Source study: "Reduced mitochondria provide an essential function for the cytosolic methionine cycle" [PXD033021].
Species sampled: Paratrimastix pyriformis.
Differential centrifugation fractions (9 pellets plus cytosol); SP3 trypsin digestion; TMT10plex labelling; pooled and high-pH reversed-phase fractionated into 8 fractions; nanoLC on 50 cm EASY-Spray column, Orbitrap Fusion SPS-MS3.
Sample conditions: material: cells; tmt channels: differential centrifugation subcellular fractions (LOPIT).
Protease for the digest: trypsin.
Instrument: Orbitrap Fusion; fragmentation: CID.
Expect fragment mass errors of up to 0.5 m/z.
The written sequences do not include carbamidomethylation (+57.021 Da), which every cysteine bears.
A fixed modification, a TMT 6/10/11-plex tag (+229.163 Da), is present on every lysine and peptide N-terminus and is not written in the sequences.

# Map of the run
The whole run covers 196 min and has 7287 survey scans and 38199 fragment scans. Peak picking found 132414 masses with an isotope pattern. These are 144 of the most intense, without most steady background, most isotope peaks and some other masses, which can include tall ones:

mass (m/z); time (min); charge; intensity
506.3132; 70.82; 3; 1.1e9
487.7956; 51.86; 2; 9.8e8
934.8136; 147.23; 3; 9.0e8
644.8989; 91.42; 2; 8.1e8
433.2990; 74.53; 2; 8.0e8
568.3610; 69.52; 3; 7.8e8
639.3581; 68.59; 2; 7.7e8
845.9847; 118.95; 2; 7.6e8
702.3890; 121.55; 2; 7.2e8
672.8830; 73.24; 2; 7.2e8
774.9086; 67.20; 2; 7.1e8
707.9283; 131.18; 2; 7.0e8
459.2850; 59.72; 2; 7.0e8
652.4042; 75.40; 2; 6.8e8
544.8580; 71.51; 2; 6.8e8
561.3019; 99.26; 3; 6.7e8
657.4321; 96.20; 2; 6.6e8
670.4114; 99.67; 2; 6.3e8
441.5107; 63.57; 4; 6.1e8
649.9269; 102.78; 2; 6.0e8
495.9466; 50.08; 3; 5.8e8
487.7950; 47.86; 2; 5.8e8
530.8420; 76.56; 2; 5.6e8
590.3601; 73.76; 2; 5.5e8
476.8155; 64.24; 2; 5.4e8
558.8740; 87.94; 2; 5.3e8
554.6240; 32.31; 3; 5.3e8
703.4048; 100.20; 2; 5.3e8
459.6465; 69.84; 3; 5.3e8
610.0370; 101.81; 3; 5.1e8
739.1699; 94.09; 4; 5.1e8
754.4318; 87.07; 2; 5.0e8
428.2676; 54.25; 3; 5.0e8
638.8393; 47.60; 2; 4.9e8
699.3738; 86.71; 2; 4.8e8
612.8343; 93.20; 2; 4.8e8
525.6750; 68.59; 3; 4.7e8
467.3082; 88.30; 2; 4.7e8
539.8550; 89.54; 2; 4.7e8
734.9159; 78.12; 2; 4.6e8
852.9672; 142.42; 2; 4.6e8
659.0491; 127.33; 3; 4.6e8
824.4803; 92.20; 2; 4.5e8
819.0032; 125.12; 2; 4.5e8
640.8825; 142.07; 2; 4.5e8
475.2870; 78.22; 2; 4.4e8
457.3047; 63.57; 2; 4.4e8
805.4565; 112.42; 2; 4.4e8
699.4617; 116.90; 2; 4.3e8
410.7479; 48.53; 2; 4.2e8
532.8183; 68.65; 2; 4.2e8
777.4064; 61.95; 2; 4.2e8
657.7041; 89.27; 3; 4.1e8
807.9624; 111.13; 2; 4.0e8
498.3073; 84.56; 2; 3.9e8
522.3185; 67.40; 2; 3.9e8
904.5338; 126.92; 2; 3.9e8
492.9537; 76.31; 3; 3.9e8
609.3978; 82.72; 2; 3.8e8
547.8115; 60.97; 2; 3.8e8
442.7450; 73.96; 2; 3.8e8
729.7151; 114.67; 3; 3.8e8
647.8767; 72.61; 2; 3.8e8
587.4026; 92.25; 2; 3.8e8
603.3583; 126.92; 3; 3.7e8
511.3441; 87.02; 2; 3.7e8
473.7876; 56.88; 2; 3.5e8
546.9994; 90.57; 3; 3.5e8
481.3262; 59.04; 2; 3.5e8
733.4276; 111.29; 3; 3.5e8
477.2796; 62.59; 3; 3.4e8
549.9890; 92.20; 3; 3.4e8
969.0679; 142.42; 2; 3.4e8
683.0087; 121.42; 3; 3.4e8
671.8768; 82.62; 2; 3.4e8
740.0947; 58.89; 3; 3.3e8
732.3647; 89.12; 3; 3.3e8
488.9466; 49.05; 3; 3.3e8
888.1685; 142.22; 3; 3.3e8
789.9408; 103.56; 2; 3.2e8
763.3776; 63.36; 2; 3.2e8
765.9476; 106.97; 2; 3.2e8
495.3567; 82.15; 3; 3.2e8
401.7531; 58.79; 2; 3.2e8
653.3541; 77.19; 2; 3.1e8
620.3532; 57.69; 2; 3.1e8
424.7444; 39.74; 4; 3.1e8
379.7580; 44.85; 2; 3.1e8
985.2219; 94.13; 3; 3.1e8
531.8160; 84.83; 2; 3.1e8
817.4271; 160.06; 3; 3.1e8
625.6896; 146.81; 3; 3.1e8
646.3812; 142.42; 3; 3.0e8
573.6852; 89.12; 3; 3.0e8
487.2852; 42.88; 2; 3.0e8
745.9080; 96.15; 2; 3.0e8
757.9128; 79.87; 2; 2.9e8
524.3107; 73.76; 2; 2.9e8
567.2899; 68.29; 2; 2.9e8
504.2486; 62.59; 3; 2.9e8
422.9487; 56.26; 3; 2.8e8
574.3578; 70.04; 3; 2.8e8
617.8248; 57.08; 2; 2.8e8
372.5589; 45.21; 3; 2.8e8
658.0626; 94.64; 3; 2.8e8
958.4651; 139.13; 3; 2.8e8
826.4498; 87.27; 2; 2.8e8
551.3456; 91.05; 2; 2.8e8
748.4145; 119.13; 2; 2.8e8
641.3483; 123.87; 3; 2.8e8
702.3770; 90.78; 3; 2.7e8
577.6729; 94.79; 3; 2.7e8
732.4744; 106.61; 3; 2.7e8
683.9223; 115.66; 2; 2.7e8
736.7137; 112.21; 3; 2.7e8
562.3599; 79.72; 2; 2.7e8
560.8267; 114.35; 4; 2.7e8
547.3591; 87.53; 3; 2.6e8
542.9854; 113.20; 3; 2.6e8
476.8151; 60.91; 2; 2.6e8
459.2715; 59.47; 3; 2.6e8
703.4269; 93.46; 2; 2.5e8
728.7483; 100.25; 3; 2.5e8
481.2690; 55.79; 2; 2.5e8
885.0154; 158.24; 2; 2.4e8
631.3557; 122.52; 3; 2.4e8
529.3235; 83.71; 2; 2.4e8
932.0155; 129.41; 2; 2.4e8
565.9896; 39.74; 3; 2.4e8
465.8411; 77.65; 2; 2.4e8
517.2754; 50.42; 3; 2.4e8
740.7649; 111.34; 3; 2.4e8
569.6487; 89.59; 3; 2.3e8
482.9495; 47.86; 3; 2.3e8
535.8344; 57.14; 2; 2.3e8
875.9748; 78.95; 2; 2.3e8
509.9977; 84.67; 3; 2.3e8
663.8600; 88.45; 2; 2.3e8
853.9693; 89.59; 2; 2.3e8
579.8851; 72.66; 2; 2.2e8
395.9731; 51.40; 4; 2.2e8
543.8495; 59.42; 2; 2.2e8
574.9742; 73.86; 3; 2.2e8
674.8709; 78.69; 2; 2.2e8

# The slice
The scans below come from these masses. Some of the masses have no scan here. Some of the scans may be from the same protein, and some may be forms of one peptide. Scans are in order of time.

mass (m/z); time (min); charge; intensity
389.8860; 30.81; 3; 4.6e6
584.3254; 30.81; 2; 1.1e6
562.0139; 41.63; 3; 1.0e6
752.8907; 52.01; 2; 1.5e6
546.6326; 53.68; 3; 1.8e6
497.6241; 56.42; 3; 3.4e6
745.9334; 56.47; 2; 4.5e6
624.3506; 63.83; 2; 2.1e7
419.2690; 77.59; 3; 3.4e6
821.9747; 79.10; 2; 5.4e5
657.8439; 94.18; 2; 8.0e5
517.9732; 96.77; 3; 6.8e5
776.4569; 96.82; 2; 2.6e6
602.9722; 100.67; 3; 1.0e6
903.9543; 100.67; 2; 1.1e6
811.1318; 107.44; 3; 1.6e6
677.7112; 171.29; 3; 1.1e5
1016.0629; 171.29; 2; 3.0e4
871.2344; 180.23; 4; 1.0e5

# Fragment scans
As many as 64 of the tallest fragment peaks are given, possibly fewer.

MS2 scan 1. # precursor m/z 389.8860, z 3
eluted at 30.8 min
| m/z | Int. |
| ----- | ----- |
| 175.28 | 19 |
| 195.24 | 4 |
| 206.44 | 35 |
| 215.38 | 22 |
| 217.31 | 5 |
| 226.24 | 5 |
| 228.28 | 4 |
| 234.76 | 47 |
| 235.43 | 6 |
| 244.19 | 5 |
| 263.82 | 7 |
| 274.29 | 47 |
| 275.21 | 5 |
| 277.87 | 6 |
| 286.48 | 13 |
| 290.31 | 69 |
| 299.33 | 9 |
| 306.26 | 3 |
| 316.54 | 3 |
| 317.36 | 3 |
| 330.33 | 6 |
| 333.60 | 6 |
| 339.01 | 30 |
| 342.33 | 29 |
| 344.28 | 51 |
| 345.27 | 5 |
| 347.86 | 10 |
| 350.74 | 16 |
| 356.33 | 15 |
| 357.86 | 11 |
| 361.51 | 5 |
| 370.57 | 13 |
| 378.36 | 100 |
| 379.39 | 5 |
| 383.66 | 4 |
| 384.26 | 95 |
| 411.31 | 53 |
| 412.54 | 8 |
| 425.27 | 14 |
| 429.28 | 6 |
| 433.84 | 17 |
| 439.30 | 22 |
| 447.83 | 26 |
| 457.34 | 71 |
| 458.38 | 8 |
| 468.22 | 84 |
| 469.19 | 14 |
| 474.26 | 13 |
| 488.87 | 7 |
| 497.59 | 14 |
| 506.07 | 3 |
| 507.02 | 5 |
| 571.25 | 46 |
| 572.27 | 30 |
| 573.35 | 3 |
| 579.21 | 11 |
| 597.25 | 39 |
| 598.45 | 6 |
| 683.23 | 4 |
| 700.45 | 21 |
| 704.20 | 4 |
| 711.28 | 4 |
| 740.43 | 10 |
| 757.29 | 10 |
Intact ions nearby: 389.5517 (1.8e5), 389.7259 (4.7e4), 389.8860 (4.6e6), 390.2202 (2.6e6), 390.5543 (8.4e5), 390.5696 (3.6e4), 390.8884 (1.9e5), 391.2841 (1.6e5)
Fragment assignments:
175.28: y1
206.44: y3²⁺
234.76: y4²⁺
274.29: y2
299.33: y5²⁺
344.28: b1
350.74: b4²⁺
356.33: y6²⁺
384.26: precursor-H2O³⁺
411.31: y3
429.28: a2
447.83: b6²⁺
457.34: b2
458.38: b2 13C
468.22: y4
469.19: y4 13C
497.59: b7²⁺
571.25: b3
597.25: y5
598.45: y5 13C
700.45: b4
740.43: b5-NH3
What it could be:
1. NINEGHVR: 0.99

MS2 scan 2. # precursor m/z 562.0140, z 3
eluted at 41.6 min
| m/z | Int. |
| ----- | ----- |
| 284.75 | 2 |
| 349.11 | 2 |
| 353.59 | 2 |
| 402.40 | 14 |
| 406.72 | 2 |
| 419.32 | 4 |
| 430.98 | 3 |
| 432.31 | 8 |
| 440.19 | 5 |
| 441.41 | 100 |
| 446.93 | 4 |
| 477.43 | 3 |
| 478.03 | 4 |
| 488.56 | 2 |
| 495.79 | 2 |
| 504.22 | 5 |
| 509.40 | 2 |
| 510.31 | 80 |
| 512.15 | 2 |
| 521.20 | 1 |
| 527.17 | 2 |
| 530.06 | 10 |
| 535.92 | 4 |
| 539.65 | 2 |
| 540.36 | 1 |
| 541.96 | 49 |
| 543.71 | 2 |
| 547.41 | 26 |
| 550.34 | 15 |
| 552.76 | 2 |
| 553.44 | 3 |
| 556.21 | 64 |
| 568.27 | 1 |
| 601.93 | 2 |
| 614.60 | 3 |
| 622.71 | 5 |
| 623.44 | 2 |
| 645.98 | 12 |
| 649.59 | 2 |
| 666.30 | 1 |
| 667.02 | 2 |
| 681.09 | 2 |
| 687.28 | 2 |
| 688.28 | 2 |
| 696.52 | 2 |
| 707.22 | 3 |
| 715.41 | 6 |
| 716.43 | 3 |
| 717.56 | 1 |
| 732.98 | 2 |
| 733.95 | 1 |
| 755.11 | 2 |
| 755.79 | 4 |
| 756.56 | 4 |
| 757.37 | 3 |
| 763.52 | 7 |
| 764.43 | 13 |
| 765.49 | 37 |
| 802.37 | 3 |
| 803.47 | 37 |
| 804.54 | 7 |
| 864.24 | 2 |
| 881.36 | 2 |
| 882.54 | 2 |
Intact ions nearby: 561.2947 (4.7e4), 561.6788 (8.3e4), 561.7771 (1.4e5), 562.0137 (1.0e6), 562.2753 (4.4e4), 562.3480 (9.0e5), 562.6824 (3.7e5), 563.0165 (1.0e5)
Fragment assignments: none made
What it could be: none found

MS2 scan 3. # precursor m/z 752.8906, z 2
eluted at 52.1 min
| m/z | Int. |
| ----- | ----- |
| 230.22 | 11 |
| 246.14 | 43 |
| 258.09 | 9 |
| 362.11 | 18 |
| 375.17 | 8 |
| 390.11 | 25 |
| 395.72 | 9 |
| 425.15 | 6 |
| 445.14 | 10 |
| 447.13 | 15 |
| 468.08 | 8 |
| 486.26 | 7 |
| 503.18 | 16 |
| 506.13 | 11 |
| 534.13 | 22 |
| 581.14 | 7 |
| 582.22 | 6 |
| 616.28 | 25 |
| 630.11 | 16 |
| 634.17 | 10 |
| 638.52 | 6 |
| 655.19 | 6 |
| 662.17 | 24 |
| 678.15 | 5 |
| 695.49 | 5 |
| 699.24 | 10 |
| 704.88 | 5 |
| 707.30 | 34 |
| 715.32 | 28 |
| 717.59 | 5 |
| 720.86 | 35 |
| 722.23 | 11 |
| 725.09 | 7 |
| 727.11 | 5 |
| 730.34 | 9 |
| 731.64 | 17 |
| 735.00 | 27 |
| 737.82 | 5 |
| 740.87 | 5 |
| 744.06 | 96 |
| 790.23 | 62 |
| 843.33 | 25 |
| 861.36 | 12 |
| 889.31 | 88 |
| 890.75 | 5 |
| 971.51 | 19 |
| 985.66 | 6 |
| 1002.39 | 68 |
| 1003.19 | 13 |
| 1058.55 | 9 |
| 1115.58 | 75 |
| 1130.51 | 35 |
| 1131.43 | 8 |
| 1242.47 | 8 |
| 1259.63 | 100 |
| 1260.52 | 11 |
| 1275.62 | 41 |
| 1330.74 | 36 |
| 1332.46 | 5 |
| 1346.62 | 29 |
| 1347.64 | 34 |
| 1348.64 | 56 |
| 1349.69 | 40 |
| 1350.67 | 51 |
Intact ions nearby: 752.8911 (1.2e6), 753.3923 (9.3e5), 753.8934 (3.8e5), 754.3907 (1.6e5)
Fragment assignments:
246.14: y2
362.11: a1
375.17: y3
390.11: b1
447.13: b2
503.18: y4
506.13: a3
534.13: b3
616.28: y5
634.17: a4
662.17: b4
715.32: y6
744.06: precursor-H2O²⁺
790.23: b5
843.33: y7
861.36: a6
889.31: b6
971.51: y8
1002.39: b7
1058.55: y9
1115.58: y10
1130.51: b8
1131.43: b8 13C
1242.47: b9-NH3
1259.63: b9
1260.52: b9 13C
What it could be:
1. CGSQQVLQEAR: 0.99

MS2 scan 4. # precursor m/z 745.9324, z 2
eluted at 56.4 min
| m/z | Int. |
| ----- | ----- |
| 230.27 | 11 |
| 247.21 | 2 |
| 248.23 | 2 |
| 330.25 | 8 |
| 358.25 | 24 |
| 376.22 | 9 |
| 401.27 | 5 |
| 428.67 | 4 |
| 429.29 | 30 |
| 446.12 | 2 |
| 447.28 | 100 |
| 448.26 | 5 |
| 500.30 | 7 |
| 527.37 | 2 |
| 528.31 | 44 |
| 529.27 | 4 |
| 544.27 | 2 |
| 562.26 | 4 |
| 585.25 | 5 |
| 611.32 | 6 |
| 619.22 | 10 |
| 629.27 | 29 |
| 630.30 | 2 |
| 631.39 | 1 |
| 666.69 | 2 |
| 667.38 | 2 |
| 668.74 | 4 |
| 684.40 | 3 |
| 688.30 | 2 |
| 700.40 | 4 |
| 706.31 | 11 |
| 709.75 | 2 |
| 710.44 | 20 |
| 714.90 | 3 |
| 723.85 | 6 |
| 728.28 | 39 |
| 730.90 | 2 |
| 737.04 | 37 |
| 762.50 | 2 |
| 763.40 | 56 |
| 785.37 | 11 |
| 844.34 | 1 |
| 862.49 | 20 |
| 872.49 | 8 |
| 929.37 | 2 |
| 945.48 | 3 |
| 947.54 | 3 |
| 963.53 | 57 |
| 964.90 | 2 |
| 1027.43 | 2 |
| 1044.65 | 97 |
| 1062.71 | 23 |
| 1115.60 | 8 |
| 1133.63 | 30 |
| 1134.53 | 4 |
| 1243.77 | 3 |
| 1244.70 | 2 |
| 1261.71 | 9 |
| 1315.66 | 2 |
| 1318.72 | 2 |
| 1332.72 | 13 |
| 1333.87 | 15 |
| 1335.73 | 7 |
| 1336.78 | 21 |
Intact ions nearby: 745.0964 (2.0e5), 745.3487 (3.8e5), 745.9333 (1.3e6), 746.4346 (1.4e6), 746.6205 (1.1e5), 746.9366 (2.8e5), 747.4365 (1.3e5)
Fragment assignments:
330.25: a1
358.25: b1
376.22: y1
401.27: a2
429.29: b2
447.28: y2
448.26: y2 13C
500.30: a3
528.31: b3
529.27: b3 13C
544.27: y3-H2O
562.26: y3
611.32: b4-H2O
619.22: y4
629.27: b4
630.30: b4 13C
700.40: a5
706.31: y5
710.44: b5-H2O
728.28: b5
737.04: precursor-H2O²⁺
763.40: y6
785.37: b6
862.49: y7
872.49: b7
929.37: b8
945.48: y8-H2O
963.53: y8
1044.65: b9
1062.71: y9
1133.63: y10
1134.53: y10 13C
What it could be:
1. QAVTVGSGDAK: 0.99

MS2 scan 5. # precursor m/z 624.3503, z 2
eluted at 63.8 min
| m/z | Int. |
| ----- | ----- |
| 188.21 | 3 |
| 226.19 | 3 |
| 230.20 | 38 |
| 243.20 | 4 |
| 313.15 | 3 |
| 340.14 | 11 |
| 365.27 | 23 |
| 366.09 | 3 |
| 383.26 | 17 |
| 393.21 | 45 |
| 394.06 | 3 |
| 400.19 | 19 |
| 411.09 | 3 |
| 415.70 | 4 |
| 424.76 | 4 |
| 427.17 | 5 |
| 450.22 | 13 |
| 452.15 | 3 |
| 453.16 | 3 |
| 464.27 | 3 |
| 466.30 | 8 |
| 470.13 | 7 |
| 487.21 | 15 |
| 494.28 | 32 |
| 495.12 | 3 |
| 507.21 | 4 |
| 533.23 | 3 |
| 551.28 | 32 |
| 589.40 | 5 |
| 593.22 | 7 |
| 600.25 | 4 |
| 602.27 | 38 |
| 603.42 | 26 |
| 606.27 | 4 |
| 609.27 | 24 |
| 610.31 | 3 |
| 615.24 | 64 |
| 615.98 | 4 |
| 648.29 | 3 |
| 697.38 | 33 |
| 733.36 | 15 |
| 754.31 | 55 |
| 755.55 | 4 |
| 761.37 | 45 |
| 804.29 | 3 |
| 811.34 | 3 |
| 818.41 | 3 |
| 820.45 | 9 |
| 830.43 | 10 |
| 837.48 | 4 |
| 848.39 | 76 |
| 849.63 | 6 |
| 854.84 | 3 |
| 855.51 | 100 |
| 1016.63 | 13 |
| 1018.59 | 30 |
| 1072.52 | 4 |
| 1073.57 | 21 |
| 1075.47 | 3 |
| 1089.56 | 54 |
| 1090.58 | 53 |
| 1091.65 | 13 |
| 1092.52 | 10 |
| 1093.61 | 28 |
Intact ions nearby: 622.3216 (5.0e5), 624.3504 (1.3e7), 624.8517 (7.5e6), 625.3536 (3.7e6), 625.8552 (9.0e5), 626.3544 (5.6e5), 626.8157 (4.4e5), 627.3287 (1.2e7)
Fragment assignments:
340.14: y7-H2O²⁺
365.27: a1
383.26: y4-NH3
393.21: b1
394.06: b1 13C
400.19: y4
466.30: a2
470.13: y5-NH3
487.21: y5
494.28: b2
495.12: b2 13C
533.23: b3-H2O
551.28: b3
600.25: y6
615.24: precursor-H2O²⁺
648.29: b4
697.38: y7
754.31: y8
761.37: b5
820.45: a6
830.43: b6-H2O
837.48: y9-H2O
848.39: b6
855.51: y9
1016.63: b8
1073.57: b9
What it could be:
1. YTGPISPAGR: 0.99

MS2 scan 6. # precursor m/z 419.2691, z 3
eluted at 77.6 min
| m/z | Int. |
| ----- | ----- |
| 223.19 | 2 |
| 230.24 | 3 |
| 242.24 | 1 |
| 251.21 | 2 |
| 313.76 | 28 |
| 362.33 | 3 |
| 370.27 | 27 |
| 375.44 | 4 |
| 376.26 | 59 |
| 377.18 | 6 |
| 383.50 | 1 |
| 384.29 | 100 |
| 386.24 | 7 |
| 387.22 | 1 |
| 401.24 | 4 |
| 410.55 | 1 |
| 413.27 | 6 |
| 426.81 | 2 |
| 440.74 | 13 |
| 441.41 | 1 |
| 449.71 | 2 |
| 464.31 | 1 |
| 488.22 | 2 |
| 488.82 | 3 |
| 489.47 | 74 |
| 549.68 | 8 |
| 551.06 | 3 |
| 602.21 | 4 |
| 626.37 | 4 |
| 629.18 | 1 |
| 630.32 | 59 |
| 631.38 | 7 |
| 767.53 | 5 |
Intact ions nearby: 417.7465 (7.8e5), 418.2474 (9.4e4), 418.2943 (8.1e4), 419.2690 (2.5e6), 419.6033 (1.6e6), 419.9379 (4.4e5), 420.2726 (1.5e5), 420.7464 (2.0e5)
Fragment assignments:
313.76: y3²⁺
376.26: y1
377.18: y1 13C
384.29: b5²⁺
386.24: b2
387.22: b2 13C
413.27: precursor-H2O³⁺
440.74: b6²⁺
489.47: y2
626.37: y3
630.32: b4
631.38: b4 13C
767.53: b5
What it could be:
1. VGPFHIK: 0.99

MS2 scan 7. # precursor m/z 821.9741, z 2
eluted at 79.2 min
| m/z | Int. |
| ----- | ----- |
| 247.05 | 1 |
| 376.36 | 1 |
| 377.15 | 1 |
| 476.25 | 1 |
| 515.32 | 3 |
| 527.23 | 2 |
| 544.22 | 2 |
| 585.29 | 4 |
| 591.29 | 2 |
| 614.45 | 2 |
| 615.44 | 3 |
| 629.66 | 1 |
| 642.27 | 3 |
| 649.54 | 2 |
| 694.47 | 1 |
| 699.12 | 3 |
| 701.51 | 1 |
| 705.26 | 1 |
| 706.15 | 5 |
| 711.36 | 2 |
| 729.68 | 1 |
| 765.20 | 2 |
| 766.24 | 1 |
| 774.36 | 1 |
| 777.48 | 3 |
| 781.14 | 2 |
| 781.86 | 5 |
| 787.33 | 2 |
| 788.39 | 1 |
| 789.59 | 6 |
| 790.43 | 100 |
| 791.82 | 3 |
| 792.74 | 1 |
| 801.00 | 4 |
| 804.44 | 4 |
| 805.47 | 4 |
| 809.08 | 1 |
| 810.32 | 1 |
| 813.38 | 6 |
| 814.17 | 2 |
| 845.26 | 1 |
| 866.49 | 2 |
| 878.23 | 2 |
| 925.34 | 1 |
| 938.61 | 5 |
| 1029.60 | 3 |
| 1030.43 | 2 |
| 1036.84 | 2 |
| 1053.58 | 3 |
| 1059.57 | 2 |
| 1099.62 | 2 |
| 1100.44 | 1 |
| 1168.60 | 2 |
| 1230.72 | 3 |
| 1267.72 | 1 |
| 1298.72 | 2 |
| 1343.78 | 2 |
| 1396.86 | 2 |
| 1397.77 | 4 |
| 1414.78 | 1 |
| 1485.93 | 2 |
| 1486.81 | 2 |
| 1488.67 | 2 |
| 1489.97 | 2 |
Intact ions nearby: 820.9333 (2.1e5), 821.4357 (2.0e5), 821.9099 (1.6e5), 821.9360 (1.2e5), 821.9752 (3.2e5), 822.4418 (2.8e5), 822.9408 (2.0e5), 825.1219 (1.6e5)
Fragment assignments:
515.32: b3
615.44: y10²⁺
777.48: b5
1029.60: y8
1030.43: y8 13C
What it could be:
1. ALTVYTASGSSK: 0.85
2. something else: 0.15

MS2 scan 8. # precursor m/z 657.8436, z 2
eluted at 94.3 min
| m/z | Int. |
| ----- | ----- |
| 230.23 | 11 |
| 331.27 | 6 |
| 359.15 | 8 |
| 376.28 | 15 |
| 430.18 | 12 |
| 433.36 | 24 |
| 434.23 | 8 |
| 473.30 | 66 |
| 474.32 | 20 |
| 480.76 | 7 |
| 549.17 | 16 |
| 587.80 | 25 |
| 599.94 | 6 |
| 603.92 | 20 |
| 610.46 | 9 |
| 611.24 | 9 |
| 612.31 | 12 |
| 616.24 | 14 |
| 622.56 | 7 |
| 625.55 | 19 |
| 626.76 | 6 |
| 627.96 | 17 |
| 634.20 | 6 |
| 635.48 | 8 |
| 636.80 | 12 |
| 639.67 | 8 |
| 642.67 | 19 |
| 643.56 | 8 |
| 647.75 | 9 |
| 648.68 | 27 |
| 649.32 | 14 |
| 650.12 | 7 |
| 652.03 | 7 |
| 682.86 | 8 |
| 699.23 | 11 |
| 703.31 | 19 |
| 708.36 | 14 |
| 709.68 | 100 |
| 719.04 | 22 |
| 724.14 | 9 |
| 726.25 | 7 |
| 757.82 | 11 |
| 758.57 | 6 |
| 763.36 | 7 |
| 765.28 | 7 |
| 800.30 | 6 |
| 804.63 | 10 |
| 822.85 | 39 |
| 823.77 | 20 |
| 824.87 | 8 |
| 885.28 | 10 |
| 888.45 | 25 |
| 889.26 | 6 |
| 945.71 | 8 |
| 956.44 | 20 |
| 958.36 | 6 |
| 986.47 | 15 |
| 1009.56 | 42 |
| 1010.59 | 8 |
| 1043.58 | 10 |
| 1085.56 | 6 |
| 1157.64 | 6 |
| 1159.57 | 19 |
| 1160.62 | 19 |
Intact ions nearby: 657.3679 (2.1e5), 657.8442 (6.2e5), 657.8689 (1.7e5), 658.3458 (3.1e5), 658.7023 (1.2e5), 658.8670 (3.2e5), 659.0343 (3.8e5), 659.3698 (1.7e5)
Fragment assignments:
331.27: a1
359.15: b1
430.18: b2
612.31: y5
616.24: b3
648.68: precursor-H2O²⁺
699.23: y6
703.31: b4
800.30: b5
885.28: y7
956.44: y8
958.36: a6
986.47: b6
1043.58: b7
What it could be:
1. EAWSPWGPR: 0.90

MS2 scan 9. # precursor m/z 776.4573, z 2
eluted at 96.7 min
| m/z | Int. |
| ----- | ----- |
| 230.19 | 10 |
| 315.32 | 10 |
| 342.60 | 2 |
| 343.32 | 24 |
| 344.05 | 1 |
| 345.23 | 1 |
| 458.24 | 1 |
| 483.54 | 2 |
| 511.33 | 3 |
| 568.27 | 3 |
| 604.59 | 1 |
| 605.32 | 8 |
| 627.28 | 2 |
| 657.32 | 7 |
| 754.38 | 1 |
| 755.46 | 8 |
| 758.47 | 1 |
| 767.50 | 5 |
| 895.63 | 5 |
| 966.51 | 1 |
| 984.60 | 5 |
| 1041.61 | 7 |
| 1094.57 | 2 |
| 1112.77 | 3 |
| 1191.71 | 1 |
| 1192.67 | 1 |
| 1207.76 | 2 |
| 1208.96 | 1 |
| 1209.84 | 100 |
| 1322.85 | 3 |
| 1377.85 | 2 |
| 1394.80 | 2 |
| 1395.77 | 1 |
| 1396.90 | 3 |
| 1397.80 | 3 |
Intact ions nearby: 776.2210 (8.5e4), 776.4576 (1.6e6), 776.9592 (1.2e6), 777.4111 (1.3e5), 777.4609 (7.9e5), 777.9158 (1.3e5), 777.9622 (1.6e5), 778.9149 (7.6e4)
Fragment assignments:
315.32: a1
343.32: b1
345.23: y3
511.33: b3
605.32: y12²⁺
657.32: y6
767.50: precursor-H2O²⁺
895.63: b7
984.60: y9
1041.61: y10
1112.77: y11
1207.76: b10
1208.96: b10 13C
1209.84: y12
1377.85: b12
What it could be:
1. LPAGPTEAQIGLR: 0.99

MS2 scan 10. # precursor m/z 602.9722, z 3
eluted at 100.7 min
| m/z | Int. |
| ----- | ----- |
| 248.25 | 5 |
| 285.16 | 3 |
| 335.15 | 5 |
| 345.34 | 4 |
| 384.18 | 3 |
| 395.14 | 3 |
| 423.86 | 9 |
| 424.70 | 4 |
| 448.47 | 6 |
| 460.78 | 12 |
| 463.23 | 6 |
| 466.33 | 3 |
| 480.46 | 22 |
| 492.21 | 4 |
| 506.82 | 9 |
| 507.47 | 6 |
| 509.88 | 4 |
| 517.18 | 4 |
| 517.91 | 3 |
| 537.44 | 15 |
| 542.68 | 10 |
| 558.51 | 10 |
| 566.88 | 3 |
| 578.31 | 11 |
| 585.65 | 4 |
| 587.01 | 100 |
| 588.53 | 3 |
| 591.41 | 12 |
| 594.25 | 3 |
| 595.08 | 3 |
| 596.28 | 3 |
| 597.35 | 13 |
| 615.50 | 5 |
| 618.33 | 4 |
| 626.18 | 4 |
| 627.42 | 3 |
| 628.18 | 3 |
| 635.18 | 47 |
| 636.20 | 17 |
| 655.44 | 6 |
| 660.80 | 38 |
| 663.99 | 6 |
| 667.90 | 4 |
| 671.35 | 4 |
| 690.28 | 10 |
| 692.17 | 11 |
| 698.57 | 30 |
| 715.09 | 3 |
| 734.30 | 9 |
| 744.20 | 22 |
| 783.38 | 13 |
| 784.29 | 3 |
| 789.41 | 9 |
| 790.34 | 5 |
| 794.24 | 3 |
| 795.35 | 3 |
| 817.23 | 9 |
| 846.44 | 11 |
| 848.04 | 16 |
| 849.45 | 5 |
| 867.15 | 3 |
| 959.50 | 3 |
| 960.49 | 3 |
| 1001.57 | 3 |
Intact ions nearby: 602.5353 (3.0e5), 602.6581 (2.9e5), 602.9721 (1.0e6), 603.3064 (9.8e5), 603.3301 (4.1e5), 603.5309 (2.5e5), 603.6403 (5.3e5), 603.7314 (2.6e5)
Fragment assignments:
335.15: y2
423.86: b6²⁺
463.23: y3
480.46: b7²⁺
509.88: y9²⁺
537.44: b8²⁺
578.31: y4
587.01: b9²⁺
635.18: y5
636.20: y5 13C
690.28: b4
734.30: y6
789.41: b5
790.34: b5 13C
817.23: b13²⁺
846.44: b6
959.50: b7
What it could be:
1. DPTFVGLNVGDQCR: 0.99

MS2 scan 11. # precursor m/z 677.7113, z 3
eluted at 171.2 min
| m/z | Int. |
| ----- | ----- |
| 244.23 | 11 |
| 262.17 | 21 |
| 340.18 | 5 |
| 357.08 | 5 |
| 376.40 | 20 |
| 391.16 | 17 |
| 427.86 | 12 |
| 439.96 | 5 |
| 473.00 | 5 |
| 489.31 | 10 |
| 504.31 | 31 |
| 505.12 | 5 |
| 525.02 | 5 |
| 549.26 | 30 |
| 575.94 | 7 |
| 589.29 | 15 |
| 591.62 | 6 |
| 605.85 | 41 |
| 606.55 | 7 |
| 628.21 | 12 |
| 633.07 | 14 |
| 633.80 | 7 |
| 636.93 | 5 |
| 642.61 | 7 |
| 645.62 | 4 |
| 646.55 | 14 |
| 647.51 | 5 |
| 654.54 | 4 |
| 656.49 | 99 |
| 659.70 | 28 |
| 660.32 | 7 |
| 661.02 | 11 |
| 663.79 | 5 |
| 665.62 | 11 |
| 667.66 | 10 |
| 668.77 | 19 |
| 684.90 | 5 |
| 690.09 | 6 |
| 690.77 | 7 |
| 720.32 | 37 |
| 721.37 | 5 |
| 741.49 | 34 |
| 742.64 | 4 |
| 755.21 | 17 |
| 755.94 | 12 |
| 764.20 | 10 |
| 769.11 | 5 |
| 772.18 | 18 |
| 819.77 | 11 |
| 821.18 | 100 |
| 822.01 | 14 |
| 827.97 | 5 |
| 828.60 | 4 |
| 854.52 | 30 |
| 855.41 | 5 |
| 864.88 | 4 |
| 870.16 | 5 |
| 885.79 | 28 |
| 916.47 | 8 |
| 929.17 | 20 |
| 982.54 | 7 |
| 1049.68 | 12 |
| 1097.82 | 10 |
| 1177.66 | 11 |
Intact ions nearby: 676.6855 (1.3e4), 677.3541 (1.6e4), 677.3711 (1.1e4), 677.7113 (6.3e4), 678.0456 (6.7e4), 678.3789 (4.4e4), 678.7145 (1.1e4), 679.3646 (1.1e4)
Fragment assignments:
262.17: y2
391.16: y3
427.86: b6²⁺
504.31: y4
505.12: y4 13C
549.26: b8²⁺
589.29: y10²⁺
605.85: b9²⁺
628.21: b4
633.07: y5
636.93: y11-H2O²⁺
656.49: b10²⁺
720.32: y6
721.37: y6 13C
741.49: b5
742.64: b5 13C
764.20: b12²⁺
821.18: b13²⁺ or y7
854.52: b6
855.41: b6 13C
885.79: b14²⁺
916.47: y8-H2O
929.17: b15²⁺
982.54: b7
1049.68: y9
1097.82: b8
1177.66: y10
What it could be:
1. VAEVLIQDITSEIESR: 0.99

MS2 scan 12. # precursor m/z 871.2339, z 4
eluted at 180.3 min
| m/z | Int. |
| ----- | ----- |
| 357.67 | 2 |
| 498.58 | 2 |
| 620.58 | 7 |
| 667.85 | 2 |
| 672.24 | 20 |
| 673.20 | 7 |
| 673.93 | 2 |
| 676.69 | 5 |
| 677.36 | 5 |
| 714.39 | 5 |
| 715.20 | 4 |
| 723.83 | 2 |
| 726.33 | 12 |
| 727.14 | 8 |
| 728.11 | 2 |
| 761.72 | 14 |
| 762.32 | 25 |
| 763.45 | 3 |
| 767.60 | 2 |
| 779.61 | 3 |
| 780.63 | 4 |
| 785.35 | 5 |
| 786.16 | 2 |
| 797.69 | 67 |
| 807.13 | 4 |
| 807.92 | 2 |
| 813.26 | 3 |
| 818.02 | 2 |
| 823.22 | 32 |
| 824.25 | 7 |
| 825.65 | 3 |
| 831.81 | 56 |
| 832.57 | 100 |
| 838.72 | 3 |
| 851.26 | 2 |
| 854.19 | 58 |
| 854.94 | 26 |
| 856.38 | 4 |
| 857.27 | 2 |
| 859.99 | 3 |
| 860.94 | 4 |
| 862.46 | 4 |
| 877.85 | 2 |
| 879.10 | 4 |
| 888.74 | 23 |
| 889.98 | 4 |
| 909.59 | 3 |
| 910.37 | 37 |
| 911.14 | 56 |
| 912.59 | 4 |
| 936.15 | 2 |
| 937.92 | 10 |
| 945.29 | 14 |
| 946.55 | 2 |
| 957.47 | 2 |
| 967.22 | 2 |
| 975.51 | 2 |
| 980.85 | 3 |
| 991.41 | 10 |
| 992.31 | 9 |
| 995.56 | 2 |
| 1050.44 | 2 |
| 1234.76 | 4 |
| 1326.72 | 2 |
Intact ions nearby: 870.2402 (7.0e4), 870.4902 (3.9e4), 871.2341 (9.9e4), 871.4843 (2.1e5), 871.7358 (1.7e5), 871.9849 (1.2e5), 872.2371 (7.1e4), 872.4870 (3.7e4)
Fragment assignments:
672.24: y6
673.20: y6 13C
714.39: b5
726.33: b12²⁺
762.32: b13²⁺
785.35: y7
786.16: y7 13C
797.69: b14²⁺
831.81: y17²⁺
854.19: b15²⁺
856.38: y8
857.27: y8 13C
888.74: y18²⁺
910.37: b16²⁺
945.29: y19²⁺
957.47: y9
995.56: b8
What it could be:
1. SPTAQPALDELVAALLPPAPSAANTAIPSLAER: 0.90

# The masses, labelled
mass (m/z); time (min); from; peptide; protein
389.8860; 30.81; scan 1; NINEGHVR; Epsin (A0ABQ8UU48)
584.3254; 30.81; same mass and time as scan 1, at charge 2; NINEGHVR; Epsin (A0ABQ8UU48)
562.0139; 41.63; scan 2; not assigned; -
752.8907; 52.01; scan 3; CGSQQVLQEAR; Epsin (A0ABQ8UU48)
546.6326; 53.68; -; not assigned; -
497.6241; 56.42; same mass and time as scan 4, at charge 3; QAVTVGSGDAK; MIP plasma membrane transporter (A0ABQ8UE09)
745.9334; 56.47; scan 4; QAVTVGSGDAK; MIP plasma membrane transporter (A0ABQ8UE09)
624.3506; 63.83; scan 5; YTGPISPAGR; 7-dehydrocholesterol reductase (A0ABQ8UK92)
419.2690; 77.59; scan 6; VGPFHIK; 7-dehydrocholesterol reductase (A0ABQ8UK92)
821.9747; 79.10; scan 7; ALTVYTASGSSK; MIP plasma membrane transporter (A0ABQ8UE09)
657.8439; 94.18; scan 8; EAWSPWGPR; Lupus brain antigen (A0ABQ8UKL9)
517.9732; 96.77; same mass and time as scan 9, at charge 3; LPAGPTEAQIGLR; Lupus brain antigen (A0ABQ8UKL9)
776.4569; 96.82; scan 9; LPAGPTEAQIGLR; Lupus brain antigen (A0ABQ8UKL9)
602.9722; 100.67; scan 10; DPTFVGLNVGDQCR; Lupus brain antigen (A0ABQ8UKL9)
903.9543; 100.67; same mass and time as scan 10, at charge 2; DPTFVGLNVGDQCR; Lupus brain antigen (A0ABQ8UKL9)
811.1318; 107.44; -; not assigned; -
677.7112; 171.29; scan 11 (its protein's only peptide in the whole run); VAEVLIQDITSEIESR; Telomere-associated protein RIF1 (A0ABQ8UJ42) (rests on one peptide)
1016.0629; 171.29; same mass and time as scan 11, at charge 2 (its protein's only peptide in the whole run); VAEVLIQDITSEIESR; Telomere-associated protein RIF1 (A0ABQ8UJ42) (rests on one peptide)
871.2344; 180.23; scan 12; SPTAQPALDELVAALLPPAPSAANTAIPSLAER; Lupus brain antigen (A0ABQ8UKL9)

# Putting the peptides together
- Scans 1 and 3: 2 peptides of Epsin (PAPYR_635, A0ABQ8UU48). These scans cover residues 173-183 and 618-625 of its 1087 residues.
- Scans 4 and 7: 2 peptides of MIP plasma membrane transporter (PAPYR_6972, A0ABQ8UE09). These scans cover residues 187-197 and 200-211 of its 291 residues.
- Scans 5 and 6: 2 peptides of 7-dehydrocholesterol reductase (PAPYR_4386, A0ABQ8UK92). These scans cover residues 86-95 and 186-192 of its 489 residues.
- Scans 8, 9, 10 and 12: 4 peptides of Lupus brain antigen (PAPYR_5021, A0ABQ8UKL9). These scans cover residues 1706-1738, 1798-1811, 2354-2362 and 2637-2649 of its 2858 residues.